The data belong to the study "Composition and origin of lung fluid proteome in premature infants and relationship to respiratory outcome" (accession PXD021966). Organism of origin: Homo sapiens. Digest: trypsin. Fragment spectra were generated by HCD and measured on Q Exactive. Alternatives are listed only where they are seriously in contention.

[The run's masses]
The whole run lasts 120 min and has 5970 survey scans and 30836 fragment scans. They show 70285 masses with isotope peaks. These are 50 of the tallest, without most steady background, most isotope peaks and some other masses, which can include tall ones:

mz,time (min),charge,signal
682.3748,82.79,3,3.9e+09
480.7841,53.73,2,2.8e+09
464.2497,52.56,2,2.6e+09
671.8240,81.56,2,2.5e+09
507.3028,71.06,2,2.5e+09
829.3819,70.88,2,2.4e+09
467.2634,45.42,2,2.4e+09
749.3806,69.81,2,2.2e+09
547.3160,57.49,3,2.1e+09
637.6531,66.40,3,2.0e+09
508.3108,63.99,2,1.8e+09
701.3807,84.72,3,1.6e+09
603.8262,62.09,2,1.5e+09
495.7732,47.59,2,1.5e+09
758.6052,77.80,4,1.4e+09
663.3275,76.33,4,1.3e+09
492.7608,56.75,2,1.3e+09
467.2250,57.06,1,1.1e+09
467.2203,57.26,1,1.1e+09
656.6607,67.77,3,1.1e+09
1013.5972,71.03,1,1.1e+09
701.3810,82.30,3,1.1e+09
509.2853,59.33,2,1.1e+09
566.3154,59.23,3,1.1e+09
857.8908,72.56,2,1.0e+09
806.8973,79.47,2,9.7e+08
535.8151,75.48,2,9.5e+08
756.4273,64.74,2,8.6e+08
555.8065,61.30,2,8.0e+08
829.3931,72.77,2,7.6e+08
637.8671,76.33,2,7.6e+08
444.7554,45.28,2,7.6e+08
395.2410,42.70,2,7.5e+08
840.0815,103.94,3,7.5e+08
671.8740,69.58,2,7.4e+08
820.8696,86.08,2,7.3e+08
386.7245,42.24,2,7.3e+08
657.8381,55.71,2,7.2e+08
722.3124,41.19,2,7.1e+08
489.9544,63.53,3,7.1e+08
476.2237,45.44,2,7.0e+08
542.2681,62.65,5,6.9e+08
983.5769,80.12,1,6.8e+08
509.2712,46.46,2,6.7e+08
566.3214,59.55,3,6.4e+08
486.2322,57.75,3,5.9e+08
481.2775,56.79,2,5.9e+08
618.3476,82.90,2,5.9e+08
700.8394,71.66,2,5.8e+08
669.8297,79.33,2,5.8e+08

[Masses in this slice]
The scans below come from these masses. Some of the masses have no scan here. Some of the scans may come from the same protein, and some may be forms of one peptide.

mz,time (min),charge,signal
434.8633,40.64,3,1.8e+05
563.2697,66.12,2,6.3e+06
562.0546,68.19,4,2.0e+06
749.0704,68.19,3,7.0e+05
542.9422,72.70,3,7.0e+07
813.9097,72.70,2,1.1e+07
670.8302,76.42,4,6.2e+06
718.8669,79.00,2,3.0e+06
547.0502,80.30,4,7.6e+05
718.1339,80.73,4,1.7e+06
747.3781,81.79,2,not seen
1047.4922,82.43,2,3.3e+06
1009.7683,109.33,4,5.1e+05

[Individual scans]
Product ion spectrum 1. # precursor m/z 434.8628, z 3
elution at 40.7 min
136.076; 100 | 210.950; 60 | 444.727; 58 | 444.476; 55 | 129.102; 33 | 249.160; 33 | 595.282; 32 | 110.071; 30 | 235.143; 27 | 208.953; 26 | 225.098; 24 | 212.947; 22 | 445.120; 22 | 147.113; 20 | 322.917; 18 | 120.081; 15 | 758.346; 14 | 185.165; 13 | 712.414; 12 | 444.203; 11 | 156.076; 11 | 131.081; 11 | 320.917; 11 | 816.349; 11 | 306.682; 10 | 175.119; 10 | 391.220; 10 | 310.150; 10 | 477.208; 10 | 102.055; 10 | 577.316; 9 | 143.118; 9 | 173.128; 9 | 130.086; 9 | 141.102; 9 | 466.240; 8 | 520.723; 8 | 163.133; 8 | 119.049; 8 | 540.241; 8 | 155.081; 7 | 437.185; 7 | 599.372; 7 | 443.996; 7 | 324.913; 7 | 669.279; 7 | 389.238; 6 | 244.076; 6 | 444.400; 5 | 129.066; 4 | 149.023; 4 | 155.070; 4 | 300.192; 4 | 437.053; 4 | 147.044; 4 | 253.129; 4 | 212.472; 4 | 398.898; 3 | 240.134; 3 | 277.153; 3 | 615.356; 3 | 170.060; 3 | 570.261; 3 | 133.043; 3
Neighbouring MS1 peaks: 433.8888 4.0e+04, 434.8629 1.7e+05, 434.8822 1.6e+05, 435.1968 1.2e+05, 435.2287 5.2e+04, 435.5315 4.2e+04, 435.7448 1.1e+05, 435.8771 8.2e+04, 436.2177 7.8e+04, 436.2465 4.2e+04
Match: YVSHFETEGPH [almost certain, 99%]
From: Complement C4-B (C4B, P0C0L5) (or a close relative)
Marked peaks:
136.076; 100 Imm-Y | 210.950; 60 ? | 444.727; 58 ? | 444.476; 55 ? | 129.102; 33 ? | 249.160; 33 ? | 595.282; 32 ? | 110.071; 30 Imm-H | 235.143; 27 a2 | 208.953; 26 ? | 225.098; 24 ? | 212.947; 22 ? | 445.120; 22 ? | 147.113; 20 ? | 322.917; 18 ? | 120.081; 15 Imm-F | 758.346; 14 ? | 185.165; 13 ? | 712.414; 12 ? | 444.203; 11 ? | 156.076; 11 y1 | 131.081; 11 ? | 320.917; 11 ? | 816.349; 11 y7 | 306.682; 10 ? | 175.119; 10 ? | 391.220; 10 ? | 310.150; 10 y3 | 477.208; 10 y8 2+ | 102.055; 10 Imm-E | 577.316; 9 ? | 143.118; 9 ? | 173.128; 9 ? | 130.086; 9 ? | 141.102; 9 ? | 466.240; 8 ? | 520.723; 8 y9 2+ | 163.133; 8 ? | 119.049; 8 ? | 540.241; 8 y5 | 155.081; 7 ? | 437.185; 7 ? | 599.372; 7 ? | 443.996; 7 ? | 324.913; 7 ? | 669.279; 7 y6 | 389.238; 6 ? | 244.076; 6 ? | 444.400; 5 ? | 129.066; 4 ? | 149.023; 4 ? | 155.070; 4 ? | 300.192; 4 ? | 437.053; 4 ? | 147.044; 4 ? | 253.129; 4 y2 | 212.472; 4 ? | 398.898; 3 ? | 240.134; 3 ? | 277.153; 3 ? | 615.356; 3 ? | 170.060; 3 ? | 570.261; 3 y10 2+ | 133.043; 3 ?

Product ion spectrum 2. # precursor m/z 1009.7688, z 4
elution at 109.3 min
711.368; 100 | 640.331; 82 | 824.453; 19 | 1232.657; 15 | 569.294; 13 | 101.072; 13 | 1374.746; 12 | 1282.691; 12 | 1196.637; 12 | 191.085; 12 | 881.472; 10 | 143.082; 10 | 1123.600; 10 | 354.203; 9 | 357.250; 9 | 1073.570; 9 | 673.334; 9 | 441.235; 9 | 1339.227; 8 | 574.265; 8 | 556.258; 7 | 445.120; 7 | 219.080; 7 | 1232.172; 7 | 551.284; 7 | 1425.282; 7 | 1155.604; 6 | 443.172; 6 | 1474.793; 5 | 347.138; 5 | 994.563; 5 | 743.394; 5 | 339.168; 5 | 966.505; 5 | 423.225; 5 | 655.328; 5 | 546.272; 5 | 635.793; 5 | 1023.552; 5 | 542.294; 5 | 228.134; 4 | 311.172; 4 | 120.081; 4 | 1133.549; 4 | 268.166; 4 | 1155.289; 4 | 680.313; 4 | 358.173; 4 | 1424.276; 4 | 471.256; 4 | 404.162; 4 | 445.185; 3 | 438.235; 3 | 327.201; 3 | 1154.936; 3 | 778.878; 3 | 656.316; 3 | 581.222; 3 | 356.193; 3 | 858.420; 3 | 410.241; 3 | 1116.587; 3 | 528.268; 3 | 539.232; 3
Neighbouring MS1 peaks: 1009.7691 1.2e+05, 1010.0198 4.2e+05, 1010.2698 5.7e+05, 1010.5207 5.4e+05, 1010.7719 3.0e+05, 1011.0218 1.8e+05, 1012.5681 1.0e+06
Match: SMQGGLVGNDETVALTAFVTIALHHGLAVFQDEGAEPLK [highly likely, 90%]
From: Complement C4-B (C4B, P0C0L5) (or a close relative)
Marked peaks:
711.368; 100 ? | 640.331; 82 ? | 824.453; 19 ? | 1232.657; 15 ? | 569.294; 13 ? | 101.072; 13 Imm-Q | 1374.746; 12 y26 2+ | 1282.691; 12 y24 2+ | 1196.637; 12 y22 2+ | 191.085; 12 a2 | 881.472; 10 ? | 143.082; 10 ? | 1123.600; 10 ? | 354.203; 9 ? | 357.250; 9 y3 | 1073.570; 9 y20 2+ | 673.334; 9 b7 | 441.235; 9 ? | 1339.227; 8 y25 2+ | 574.265; 8 b6 | 556.258; 7 b6-H2O | 445.120; 7 ? | 219.080; 7 b2 | 1232.172; 7 ? | 551.284; 7 ? | 1425.282; 7 ? | 1155.604; 6 ? | 443.172; 6 b5-H2O | 1474.793; 5 y28 2+ | 347.138; 5 b3 | 994.563; 5 ? | 743.394; 5 y7 | 339.168; 5 ? | 966.505; 5 y18 2+ | 423.225; 5 ? | 655.328; 5 b7-H2O | 546.272; 5 a6 | 635.793; 5 ? | 1023.552; 5 ? | 542.294; 5 ? | 228.134; 4 internal-GGL | 311.172; 4 ? | 120.081; 4 Imm-F | 1133.549; 4 y10 | 268.166; 4 ? | 1155.289; 4 ? | 680.313; 4 ? | 358.173; 4 ? | 1424.276; 4 y27 2+ | 471.256; 4 ? | 404.162; 4 b4 | 445.185; 3 ? | 438.235; 3 ? | 327.201; 3 internal-GGLV | 1154.936; 3 y33 3+ | 778.878; 3 ? | 656.316; 3 ? | 581.222; 3 ? | 356.193; 3 internal-QGGL | 858.420; 3 y8 | 410.241; 3 ? | 1116.587; 3 ? | 528.268; 3 ? | 539.232; 3 ?

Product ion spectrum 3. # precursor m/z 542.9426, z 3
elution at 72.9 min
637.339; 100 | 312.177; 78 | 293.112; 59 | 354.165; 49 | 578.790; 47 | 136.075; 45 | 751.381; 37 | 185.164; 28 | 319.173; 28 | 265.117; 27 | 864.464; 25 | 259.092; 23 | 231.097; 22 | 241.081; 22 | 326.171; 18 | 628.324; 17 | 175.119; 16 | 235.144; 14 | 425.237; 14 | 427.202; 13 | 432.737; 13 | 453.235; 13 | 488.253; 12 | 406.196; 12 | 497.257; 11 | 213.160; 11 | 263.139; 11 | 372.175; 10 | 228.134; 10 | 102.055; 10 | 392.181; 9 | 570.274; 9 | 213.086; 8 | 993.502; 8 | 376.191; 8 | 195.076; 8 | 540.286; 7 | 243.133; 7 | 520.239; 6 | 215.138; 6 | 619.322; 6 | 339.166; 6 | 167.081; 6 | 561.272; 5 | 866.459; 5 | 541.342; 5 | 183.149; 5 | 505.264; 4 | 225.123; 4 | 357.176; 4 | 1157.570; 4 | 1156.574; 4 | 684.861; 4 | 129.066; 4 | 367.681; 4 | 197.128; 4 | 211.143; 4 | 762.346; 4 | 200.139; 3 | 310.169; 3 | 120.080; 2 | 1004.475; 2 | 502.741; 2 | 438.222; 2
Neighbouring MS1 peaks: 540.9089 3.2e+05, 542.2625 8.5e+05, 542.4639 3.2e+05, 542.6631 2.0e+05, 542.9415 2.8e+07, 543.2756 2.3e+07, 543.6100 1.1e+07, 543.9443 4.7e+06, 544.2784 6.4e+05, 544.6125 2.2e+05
Match: EELVYELNPLDHR [almost certain, 99%]
From: Complement C4-B (C4B, P0C0L5) (or a close relative)
Marked peaks:
637.339; 100 y5 | 312.177; 78 y2 | 293.112; 59 internal-YE | 354.165; 49 b3-H2O | 578.790; 47 y9 2+ | 136.075; 45 Imm-Y | 751.381; 37 y6 | 185.164; 28 internal-LV-CO | 319.173; 28 y5 2+ | 265.117; 27 internal-YE-CO | 864.464; 25 y7 | 259.092; 23 b2 | 231.097; 22 a2 | 241.081; 22 b2-H2O | 326.171; 18 internal-PLD | 628.324; 17 y10 2+ | 175.119; 16 y1 | 235.144; 14 internal-VY-CO | 425.237; 14 ? | 427.202; 13 y3 | 432.737; 13 y7 2+ | 453.235; 13 b4-H2O | 488.253; 12 y8-H2O 2+ | 406.196; 12 internal-YEL | 497.257; 11 y8 2+ | 213.160; 11 internal-LV | 263.139; 11 internal-VY | 372.175; 10 b3 | 228.134; 10 internal-LN | 102.055; 10 a1 | 392.181; 9 internal-VYE | 570.274; 9 y9-NH3 2+ | 213.086; 8 ? | 993.502; 8 y8 | 376.191; 8 y6 2+ | 195.076; 8 ? | 540.286; 7 y4 | 243.133; 7 internal-EL | 520.239; 6 internal-YELN | 215.138; 6 internal-EL-CO | 619.322; 6 ? | 339.166; 6 internal-ELN-H2O | 167.081; 6 ? | 561.272; 5 ? | 866.459; 5 ? | 541.342; 5 ? | 183.149; 5 internal-PL-CO | 505.264; 4 internal-ELVY | 225.123; 4 internal-EL-H2O | 357.176; 4 internal-ELN | 1157.570; 4 y9 isotope | 1156.574; 4 y9 | 684.861; 4 y11 2+ | 129.066; 4 ? | 367.681; 4 y6-NH3 2+ | 197.128; 4 ? | 211.143; 4 internal-PL | 762.346; 4 ? | 200.139; 3 internal-LN-CO | 310.169; 3 y5-H2O 2+ | 120.080; 2 ? | 1004.475; 2 ? | 502.741; 2 ? | 438.222; 2 ?

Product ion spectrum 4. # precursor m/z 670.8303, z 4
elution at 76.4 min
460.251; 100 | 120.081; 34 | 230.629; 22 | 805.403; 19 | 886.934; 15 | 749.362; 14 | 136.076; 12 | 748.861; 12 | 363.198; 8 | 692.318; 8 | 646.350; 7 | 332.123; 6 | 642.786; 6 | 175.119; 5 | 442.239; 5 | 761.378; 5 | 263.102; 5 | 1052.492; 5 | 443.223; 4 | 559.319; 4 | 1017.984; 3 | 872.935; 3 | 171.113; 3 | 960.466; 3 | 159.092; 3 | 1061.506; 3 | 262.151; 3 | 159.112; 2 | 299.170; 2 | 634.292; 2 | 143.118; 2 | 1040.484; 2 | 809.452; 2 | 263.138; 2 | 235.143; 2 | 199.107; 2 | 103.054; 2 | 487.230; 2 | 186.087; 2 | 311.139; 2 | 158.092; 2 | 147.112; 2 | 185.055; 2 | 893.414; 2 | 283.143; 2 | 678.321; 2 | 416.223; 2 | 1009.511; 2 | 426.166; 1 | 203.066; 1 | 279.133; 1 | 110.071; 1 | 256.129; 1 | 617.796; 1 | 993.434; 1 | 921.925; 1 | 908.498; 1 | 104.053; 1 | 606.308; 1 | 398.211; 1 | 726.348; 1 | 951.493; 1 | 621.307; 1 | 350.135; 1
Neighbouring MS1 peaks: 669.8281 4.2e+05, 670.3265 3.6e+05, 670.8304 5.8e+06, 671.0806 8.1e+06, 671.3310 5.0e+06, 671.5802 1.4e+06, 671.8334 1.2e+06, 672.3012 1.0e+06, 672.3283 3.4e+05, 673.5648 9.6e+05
Match: YVSHFETEGPHVLLYFDSVPTSR [almost certain, 99%]
From: Complement C4-B (C4B, P0C0L5) (or a close relative)
Marked peaks:
460.251; 100 y4 | 120.081; 34 Imm-F | 230.629; 22 y4 2+ | 805.403; 19 b14 2+ | 886.934; 15 b15 2+ | 749.362; 14 b13 2+ isotope | 136.076; 12 Imm-Y | 748.861; 12 b13 2+ | 363.198; 8 y3 | 692.318; 8 b12 2+ | 646.350; 7 y6 | 332.123; 6 internal-FDS-H2O | 642.786; 6 b11 2+ | 175.119; 5 y1 | 442.239; 5 y4-H2O | 761.378; 5 y7 | 263.102; 5 internal-FD | 1052.492; 5 b18-H2O 2+ | 443.223; 4 y4-NH3 | 559.319; 4 y5 | 1017.984; 3 b17 2+ | 872.935; 3 ? | 171.113; 3 internal-PT-CO | 960.466; 3 b16 2+ | 159.092; 3 ? | 1061.506; 3 b18 2+ | 262.151; 3 y2 | 159.112; 2 ? | 299.170; 2 ? | 634.292; 2 b5 | 143.118; 2 ? | 1040.484; 2 ? | 809.452; 2 ? | 263.138; 2 b2 | 235.143; 2 a2 | 199.107; 2 internal-PT | 103.054; 2 ? | 487.230; 2 b4 | 186.087; 2 ? | 311.139; 2 internal-YF | 158.092; 2 y1-NH3 | 147.112; 2 ? | 185.055; 2 internal-DS-H2O | 893.414; 2 ? | 283.143; 2 internal-YF-CO | 678.321; 2 ? | 416.223; 2 ? | 1009.511; 2 ? | 426.166; 1 internal-YFD | 203.066; 1 internal-DS | 279.133; 1 ? | 110.071; 1 Imm-H | 256.129; 1 ? | 617.796; 1 ? | 993.434; 1 b8 | 921.925; 1 ? | 908.498; 1 ? | 104.053; 1 ? | 606.308; 1 y16 3+ | 398.211; 1 ? | 726.348; 1 ? | 951.493; 1 ? | 621.307; 1 ? | 350.135; 1 internal-FDS

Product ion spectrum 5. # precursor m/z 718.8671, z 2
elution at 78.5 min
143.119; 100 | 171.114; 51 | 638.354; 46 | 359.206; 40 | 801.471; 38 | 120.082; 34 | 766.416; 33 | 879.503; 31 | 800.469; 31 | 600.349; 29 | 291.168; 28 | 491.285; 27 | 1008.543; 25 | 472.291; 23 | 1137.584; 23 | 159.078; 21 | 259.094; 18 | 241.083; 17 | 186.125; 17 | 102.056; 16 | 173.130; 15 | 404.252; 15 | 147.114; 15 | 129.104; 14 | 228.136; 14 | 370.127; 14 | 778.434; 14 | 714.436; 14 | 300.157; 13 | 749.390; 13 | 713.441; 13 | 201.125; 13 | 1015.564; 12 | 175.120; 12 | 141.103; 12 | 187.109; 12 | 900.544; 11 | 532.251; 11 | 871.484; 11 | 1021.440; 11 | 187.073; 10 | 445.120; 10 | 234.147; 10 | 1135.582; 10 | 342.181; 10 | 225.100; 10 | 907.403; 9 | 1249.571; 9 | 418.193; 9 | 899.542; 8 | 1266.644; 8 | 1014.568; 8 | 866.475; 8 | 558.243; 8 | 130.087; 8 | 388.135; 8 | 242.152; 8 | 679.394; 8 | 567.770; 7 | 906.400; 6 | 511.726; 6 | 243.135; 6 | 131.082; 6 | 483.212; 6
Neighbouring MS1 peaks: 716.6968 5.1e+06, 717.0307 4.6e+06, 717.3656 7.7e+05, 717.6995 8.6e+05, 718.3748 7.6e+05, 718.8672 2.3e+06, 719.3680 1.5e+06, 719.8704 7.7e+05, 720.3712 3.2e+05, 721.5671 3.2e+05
Match: GLEEELQFSLGSK [almost certain, 99%]
From: Complement C4-B (C4B, P0C0L5) (or a close relative)
Marked peaks:
143.119; 100 a2 | 171.114; 51 b2 | 638.354; 46 y6 | 359.206; 40 ? | 801.471; 38 ? | 120.082; 34 Imm-F | 766.416; 33 y7 | 879.503; 31 y8 | 800.469; 31 ? | 600.349; 29 ? | 291.168; 28 y3 | 491.285; 27 y5 | 1008.543; 25 y9 | 472.291; 23 ? | 1137.584; 23 y10 | 159.078; 21 ? | 259.094; 18 internal-EE | 241.083; 17 internal-EE-H2O | 186.125; 17 ? | 102.056; 16 Imm-E | 173.130; 15 internal-SL-CO | 404.252; 15 y4 | 147.114; 15 y1 | 129.104; 14 y1-H2O | 228.136; 14 ? | 370.127; 14 internal-EEE-H2O | 778.434; 14 ? | 714.436; 14 ? | 300.157; 13 b3 | 749.390; 13 y7-NH3 | 713.441; 13 ? | 201.125; 13 internal-SL | 1015.564; 12 ? | 175.120; 12 ? | 141.103; 12 ? | 187.109; 12 ? | 900.544; 11 ? | 532.251; 11 ? | 871.484; 11 ? | 1021.440; 11 ? | 187.073; 10 ? | 445.120; 10 ? | 234.147; 10 y2 | 1135.582; 10 ? | 342.181; 10 ? | 225.100; 10 ? | 907.403; 9 ? | 1249.571; 9 ? | 418.193; 9 ? | 899.542; 8 ? | 1266.644; 8 ? | 1014.568; 8 ? | 866.475; 8 ? | 558.243; 8 b5 | 130.087; 8 y1-NH3 | 388.135; 8 internal-EEE | 242.152; 8 internal-LQ | 679.394; 8 ? | 567.770; 7 ? | 906.400; 6 ? | 511.726; 6 ? | 243.135; 6 internal-LE | 131.082; 6 ? | 483.212; 6 ?

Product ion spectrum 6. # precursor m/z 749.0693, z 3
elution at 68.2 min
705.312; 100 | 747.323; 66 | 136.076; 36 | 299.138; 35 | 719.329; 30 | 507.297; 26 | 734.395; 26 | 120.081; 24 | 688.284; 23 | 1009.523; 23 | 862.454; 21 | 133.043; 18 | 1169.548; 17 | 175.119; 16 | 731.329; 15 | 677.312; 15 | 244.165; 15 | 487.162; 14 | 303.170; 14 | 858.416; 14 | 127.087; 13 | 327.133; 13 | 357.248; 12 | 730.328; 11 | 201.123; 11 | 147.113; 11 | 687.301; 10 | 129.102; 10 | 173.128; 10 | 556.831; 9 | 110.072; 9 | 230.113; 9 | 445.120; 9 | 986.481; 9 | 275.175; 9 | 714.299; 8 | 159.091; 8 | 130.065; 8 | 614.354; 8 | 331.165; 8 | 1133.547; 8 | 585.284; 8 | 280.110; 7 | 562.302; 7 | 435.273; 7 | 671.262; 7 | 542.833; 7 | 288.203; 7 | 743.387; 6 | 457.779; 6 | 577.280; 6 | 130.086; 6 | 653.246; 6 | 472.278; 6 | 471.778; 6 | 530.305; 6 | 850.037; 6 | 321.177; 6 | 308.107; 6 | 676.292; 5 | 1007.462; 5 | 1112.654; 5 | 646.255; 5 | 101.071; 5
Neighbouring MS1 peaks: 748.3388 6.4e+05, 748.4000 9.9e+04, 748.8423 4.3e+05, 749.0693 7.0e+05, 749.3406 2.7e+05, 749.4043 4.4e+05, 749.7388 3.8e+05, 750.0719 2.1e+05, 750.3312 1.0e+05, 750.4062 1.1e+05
Against scan 2, this peptide measures about 1790.86 Da lighter. Shared peaks include scan 2's y3, y7, y8 and y10.
Match: VTIALHHGLAVFQDEGAEPLK [almost certain, 98%]
From: Complement C4-B (C4B, P0C0L5) (or a close relative)
Marked peaks:
705.312; 100 ? | 747.323; 66 ? | 136.076; 36 ? | 299.138; 35 ? | 719.329; 30 ? | 507.297; 26 b10 2+ | 734.395; 26 ? | 120.081; 24 Imm-F | 688.284; 23 ? | 1009.523; 23 ? | 862.454; 21 ? | 133.043; 18 ? | 1169.548; 17 ? | 175.119; 16 ? | 731.329; 15 ? | 677.312; 15 ? | 244.165; 15 ? | 487.162; 14 ? | 303.170; 14 ? | 858.416; 14 y8 | 127.087; 13 ? | 327.133; 13 ? | 357.248; 12 y3 | 730.328; 11 ? | 201.123; 11 b2 | 147.113; 11 y1 | 687.301; 10 ? | 129.102; 10 y1-H2O | 173.128; 10 a2 | 556.831; 9 b11 2+ | 110.072; 9 Imm-H | 230.113; 9 ? | 445.120; 9 ? | 986.481; 9 y9 | 275.175; 9 ? | 714.299; 8 ? | 159.091; 8 ? | 130.065; 8 ? | 614.354; 8 y6 | 331.165; 8 ? | 1133.547; 8 y10 | 585.284; 8 ? | 280.110; 7 ? | 562.302; 7 ? | 435.273; 7 ? | 671.262; 7 ? | 542.833; 7 ? | 288.203; 7 ? | 743.387; 6 y7 | 457.779; 6 ? | 577.280; 6 ? | 130.086; 6 y1-NH3 | 653.246; 6 ? | 472.278; 6 b9 2+ isotope | 471.778; 6 b9 2+ | 530.305; 6 ? | 850.037; 6 ? | 321.177; 6 ? | 308.107; 6 ? | 676.292; 5 ? | 1007.462; 5 ? | 1112.654; 5 b11 | 646.255; 5 ? | 101.071; 5 Imm-Q

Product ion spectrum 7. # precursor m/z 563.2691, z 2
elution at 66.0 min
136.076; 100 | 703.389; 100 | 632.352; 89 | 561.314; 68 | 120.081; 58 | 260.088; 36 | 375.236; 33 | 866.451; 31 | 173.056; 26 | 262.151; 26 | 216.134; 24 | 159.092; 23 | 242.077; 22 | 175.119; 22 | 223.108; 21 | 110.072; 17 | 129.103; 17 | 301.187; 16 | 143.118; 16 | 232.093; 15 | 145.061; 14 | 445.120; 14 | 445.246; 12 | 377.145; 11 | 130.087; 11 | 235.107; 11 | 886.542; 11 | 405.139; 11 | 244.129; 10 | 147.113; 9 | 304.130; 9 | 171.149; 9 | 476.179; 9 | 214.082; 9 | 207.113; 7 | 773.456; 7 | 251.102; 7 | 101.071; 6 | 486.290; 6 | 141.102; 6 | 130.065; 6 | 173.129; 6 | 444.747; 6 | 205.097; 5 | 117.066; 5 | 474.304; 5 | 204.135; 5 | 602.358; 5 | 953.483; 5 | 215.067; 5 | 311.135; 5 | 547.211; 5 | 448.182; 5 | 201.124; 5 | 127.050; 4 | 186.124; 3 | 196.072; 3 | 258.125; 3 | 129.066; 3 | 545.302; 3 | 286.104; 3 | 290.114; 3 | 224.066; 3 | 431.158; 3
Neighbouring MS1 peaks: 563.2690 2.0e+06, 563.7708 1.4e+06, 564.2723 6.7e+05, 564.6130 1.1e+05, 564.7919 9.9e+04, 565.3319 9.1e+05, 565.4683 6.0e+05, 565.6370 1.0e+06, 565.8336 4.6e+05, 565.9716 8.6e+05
Match: DGSYAAWLSR [almost certain, 99%]
From: Complement C4-B (C4B, P0C0L5) (or a close relative)
Marked peaks:
136.076; 100 Imm-Y | 703.389; 100 y6 | 632.352; 89 y5 | 561.314; 68 y4 | 120.081; 58 ? | 260.088; 36 b3 | 375.236; 33 y3 | 866.451; 31 y7 | 173.056; 26 b2 | 262.151; 26 y2 | 216.134; 24 ? | 159.092; 23 Imm-W | 242.077; 22 b3-H2O | 175.119; 22 y1 | 223.108; 21 internal-SY-CO | 110.072; 17 ? | 129.103; 17 ? | 301.187; 16 ? | 143.118; 16 ? | 232.093; 15 a3 | 145.061; 14 a2 | 445.120; 14 ? | 445.246; 12 ? | 377.145; 11 ? | 130.087; 11 ? | 235.107; 11 internal-YA | 886.542; 11 ? | 405.139; 11 b4-H2O | 244.129; 10 ? | 147.113; 9 ? | 304.130; 9 ? | 171.149; 9 ? | 476.179; 9 b5-H2O | 214.082; 9 ? | 207.113; 7 internal-YA-CO | 773.456; 7 ? | 251.102; 7 internal-SY | 101.071; 6 ? | 486.290; 6 ? | 141.102; 6 ? | 130.065; 6 ? | 173.129; 6 internal-LS-CO | 444.747; 6 ? | 205.097; 5 ? | 117.066; 5 ? | 474.304; 5 ? | 204.135; 5 ? | 602.358; 5 ? | 953.483; 5 y8 | 215.067; 5 ? | 311.135; 5 ? | 547.211; 5 b6-H2O | 448.182; 5 ? | 201.124; 5 internal-LS | 127.050; 4 ? | 186.124; 3 ? | 196.072; 3 ? | 258.125; 3 internal-AW | 129.066; 3 ? | 545.302; 3 ? | 286.104; 3 ? | 290.114; 3 ? | 224.066; 3 ? | 431.158; 3 ?

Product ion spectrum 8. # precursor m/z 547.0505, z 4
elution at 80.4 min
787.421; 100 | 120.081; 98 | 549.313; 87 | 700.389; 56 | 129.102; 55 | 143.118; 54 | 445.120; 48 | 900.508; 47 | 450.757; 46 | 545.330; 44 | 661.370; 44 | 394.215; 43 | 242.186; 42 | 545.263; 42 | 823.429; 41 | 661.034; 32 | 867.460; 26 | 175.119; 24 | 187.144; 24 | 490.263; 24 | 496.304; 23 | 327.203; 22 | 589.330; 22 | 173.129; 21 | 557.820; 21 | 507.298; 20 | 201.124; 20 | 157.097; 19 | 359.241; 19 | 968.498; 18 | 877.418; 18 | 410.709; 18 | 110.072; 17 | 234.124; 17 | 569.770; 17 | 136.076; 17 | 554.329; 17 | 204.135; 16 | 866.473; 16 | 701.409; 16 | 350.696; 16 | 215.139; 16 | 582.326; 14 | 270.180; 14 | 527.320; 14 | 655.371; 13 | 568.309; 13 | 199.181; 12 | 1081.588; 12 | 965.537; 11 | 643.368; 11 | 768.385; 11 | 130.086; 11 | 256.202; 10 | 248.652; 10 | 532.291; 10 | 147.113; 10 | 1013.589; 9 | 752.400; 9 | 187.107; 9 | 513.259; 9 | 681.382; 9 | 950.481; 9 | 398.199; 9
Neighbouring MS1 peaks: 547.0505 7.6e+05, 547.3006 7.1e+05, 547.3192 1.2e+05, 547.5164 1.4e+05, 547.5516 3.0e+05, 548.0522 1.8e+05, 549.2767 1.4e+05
Match: (cam)-VGLSGMAIADVTLLSGFHALR [about even, 60%]; alternatively VGLSGMAIAD(cam)VTLLSGFHALR [less likely, 5%]; alternatively something else [less likely, 35%]
The site of the modification is ambiguous.
From: Complement C4-B (C4B, P0C0L5) (or a close relative), if the peptide is right
Marked peaks, taking the likeliest candidate:
787.421; 100 y7 | 120.081; 98 Imm-F | 549.313; 87 y10-NH3 2+ | 700.389; 56 y6 | 129.102; 55 a1 | 143.118; 54 ? | 445.120; 48 ? | 900.508; 47 y8 | 450.757; 46 y8 2+ | 545.330; 44 ? | 661.370; 44 ? | 394.215; 43 y7 2+ | 242.186; 42 ? | 545.263; 42 ? | 823.429; 41 ? | 661.034; 32 ? | 867.460; 26 ? | 175.119; 24 y1 | 187.144; 24 internal-TL-CO | 490.263; 24 ? | 496.304; 23 y4 | 327.203; 22 b3 | 589.330; 22 ? | 173.129; 21 internal-LS-CO | 557.820; 21 y10 2+ | 507.298; 20 y9 2+ | 201.124; 20 internal-LS | 157.097; 19 b1 | 359.241; 19 y3 | 968.498; 18 ? | 877.418; 18 ? | 410.709; 18 ? | 110.072; 17 Imm-H | 234.124; 17 ? | 569.770; 17 ? | 136.076; 17 ? | 554.329; 17 ? | 204.135; 16 ? | 866.473; 16 ? | 701.409; 16 ? | 350.696; 16 y6 2+ | 215.139; 16 internal-TL | 582.326; 14 ? | 270.180; 14 ? | 527.320; 14 ? | 655.371; 13 ? | 568.309; 13 ? | 199.181; 12 ? | 1081.588; 12 ? | 965.537; 11 ? | 643.368; 11 y5 | 768.385; 11 ? | 130.086; 11 ? | 256.202; 10 ? | 248.652; 10 y4 2+ | 532.291; 10 ? | 147.113; 10 ? | 1013.589; 9 y9 | 752.400; 9 ? | 187.107; 9 ? | 513.259; 9 ? | 681.382; 9 ? | 950.481; 9 ? | 398.199; 9 ?

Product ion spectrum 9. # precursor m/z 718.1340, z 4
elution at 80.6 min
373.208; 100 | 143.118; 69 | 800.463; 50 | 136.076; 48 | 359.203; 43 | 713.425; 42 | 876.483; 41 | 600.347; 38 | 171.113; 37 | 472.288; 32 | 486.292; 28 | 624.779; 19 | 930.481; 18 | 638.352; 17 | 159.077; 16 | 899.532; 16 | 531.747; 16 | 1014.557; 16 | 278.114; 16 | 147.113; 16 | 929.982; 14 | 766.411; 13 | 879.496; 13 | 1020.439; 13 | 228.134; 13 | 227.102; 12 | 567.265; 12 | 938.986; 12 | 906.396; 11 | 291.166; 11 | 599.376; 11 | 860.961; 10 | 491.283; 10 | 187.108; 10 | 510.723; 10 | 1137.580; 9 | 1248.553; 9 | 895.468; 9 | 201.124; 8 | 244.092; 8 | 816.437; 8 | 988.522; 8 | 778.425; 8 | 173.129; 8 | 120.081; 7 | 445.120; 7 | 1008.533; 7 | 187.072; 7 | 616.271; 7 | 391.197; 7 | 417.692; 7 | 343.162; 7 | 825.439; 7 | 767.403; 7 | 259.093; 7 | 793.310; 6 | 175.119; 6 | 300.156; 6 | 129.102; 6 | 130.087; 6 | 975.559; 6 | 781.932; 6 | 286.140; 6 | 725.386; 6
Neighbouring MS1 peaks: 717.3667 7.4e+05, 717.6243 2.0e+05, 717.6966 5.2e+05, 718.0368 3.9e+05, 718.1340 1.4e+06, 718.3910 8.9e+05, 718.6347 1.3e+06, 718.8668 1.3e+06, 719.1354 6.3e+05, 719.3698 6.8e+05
Match: SHALQLNNRQIRGLEEELQFSLGSK at M+2 [highly likely, 85%]; alternatively something else [less likely, 15%]
From: Complement C4-B (C4B, P0C0L5) (or a close relative)
Marked peaks:
373.208; 100 ? | 143.118; 69 ? | 800.463; 50 ? | 136.076; 48 ? | 359.203; 43 ? | 713.425; 42 ? | 876.483; 41 ? | 600.347; 38 ? | 171.113; 37 ? | 472.288; 32 ? | 486.292; 28 ? | 624.779; 19 ? | 930.481; 18 ? | 638.352; 17 y6 | 159.077; 16 ? | 899.532; 16 ? | 531.747; 16 ? | 1014.557; 16 ? | 278.114; 16 ? | 147.113; 16 y1 | 929.982; 14 ? | 766.411; 13 y7 | 879.496; 13 y8 | 1020.439; 13 ? | 228.134; 13 ? | 227.102; 12 ? | 567.265; 12 ? | 938.986; 12 ? | 906.396; 11 ? | 291.166; 11 y3 | 599.376; 11 ? | 860.961; 10 ? | 491.283; 10 y5 | 187.108; 10 ? | 510.723; 10 ? | 1137.580; 9 y10 | 1248.553; 9 ? | 895.468; 9 ? | 201.124; 8 ? | 244.092; 8 ? | 816.437; 8 ? | 988.522; 8 ? | 778.425; 8 ? | 173.129; 8 ? | 120.081; 7 Imm-F | 445.120; 7 ? | 1008.533; 7 y9 | 187.072; 7 ? | 616.271; 7 ? | 391.197; 7 ? | 417.692; 7 ? | 343.162; 7 ? | 825.439; 7 ? | 767.403; 7 ? | 259.093; 7 ? | 793.310; 6 ? | 175.119; 6 ? | 300.156; 6 ? | 129.102; 6 y1-H2O | 130.087; 6 y1-NH3 | 975.559; 6 ? | 781.932; 6 ? | 286.140; 6 ? | 725.386; 6 ?

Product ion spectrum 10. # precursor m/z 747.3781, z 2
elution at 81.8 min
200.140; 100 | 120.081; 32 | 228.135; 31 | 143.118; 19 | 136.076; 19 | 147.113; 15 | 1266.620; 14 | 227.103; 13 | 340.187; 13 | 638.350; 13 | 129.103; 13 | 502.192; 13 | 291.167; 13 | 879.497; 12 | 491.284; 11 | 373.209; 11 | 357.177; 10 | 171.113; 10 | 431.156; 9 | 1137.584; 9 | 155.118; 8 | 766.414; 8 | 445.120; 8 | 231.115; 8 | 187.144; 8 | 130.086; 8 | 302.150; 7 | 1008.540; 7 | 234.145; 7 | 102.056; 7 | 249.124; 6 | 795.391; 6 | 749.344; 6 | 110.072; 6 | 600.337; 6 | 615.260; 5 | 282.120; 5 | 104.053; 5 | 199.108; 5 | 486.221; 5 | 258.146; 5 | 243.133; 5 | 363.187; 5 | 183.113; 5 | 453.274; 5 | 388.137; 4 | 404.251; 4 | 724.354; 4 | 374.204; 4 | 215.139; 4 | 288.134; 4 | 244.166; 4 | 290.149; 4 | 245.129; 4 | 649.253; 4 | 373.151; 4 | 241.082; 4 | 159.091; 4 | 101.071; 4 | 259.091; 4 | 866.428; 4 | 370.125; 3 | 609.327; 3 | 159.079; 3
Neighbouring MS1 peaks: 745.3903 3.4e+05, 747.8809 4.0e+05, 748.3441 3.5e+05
Relative to scan 5, the neutral mass is about 57.02 Da heavier. Recurring here: that scan's y3, y4, y5, y6, y7, y8, y9 and y10. Moved by the same mass: that scan's b2 to 228.135, b3 to 357.177, b5 to 615.260.
Match: (cam)-GLEEELQFSLGSK [more likely than not, 70%]; alternatively something else [less likely, 30%]
From: Complement C4-B (C4B, P0C0L5) (or a close relative), if the peptide is right
Marked peaks:
200.140; 100 a2 | 120.081; 32 Imm-F | 228.135; 31 b2 | 143.118; 19 internal-LG-CO | 136.076; 19 ? | 147.113; 15 y1 | 1266.620; 14 y11 | 227.103; 13 ? | 340.187; 13 ? | 638.350; 13 y6 | 129.103; 13 y1-H2O | 502.192; 13 ? | 291.167; 13 y3 | 879.497; 12 y8 | 491.284; 11 y5 | 373.209; 11 ? | 357.177; 10 b3 | 171.113; 10 internal-LG | 431.156; 9 ? | 1137.584; 9 y10 | 155.118; 8 ? | 766.414; 8 y7 | 445.120; 8 ? | 231.115; 8 ? | 187.144; 8 ? | 130.086; 8 y1-NH3 | 302.150; 7 ? | 1008.540; 7 y9 | 234.145; 7 y2 | 102.056; 7 Imm-E | 249.124; 6 ? | 795.391; 6 ? | 749.344; 6 ? | 110.072; 6 ? | 600.337; 6 ? | 615.260; 5 b5 | 282.120; 5 ? | 104.053; 5 ? | 199.108; 5 ? | 486.221; 5 b4 | 258.146; 5 internal-SLG | 243.133; 5 internal-LE | 363.187; 5 ? | 183.113; 5 ? | 453.274; 5 ? | 388.137; 4 internal-EEE | 404.251; 4 y4 | 724.354; 4 ? | 374.204; 4 ? | 215.139; 4 internal-LE-CO | 288.134; 4 ? | 244.166; 4 ? | 290.149; 4 ? | 245.129; 4 ? | 649.253; 4 ? | 373.151; 4 ? | 241.082; 4 internal-EE-H2O | 159.091; 4 ? | 101.071; 4 Imm-Q | 259.091; 4 internal-EE | 866.428; 4 ? | 370.125; 3 internal-EEE-H2O | 609.327; 3 ? | 159.079; 3 ?

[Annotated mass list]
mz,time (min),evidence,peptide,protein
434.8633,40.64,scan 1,YVSHFETEGPH,C4B (or a close relative)
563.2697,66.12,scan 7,DGSYAAWLSR,C4B (or a close relative)
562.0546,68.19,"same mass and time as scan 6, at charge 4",VTIALHHGLAVFQDEGAEPLK,C4B (or a close relative)
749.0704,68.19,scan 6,VTIALHHGLAVFQDEGAEPLK,C4B (or a close relative)
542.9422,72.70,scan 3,EELVYELNPLDHR,C4B (or a close relative)
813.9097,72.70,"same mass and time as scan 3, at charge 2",EELVYELNPLDHR,C4B (or a close relative)
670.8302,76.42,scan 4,YVSHFETEGPHVLLYFDSVPTSR,C4B (or a close relative)
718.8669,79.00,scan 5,GLEEELQFSLGSK,C4B (or a close relative)
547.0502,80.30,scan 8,(cam)-VGLSGMAIADVTLLSGFHALR (uncertain),"C4B (or a close relative), if the peptide is right"
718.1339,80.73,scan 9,SHALQLNNRQIRGLEEELQFSLGSK at M+2,C4B (or a close relative)
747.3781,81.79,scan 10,(cam)-GLEEELQFSLGSK (uncertain),"C4B (or a close relative), if the peptide is right"
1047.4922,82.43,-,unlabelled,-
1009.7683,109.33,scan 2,SMQGGLVGNDETVALTAFVTIALHHGLAVFQDEGAEPLK,C4B (or a close relative)

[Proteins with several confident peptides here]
- Scans 1, 2, 3, 4, 5, 6, 7 and 9: 8 peptides of Complement C4-B (C4B, P0C0L5). These scans cover residues 942-954, 1063-1072, 1127-1165, 1341-1365 and 1511-1533 of its 1744 residues. Each could also come from a close relative. Scans 8 and 10 may belong here too.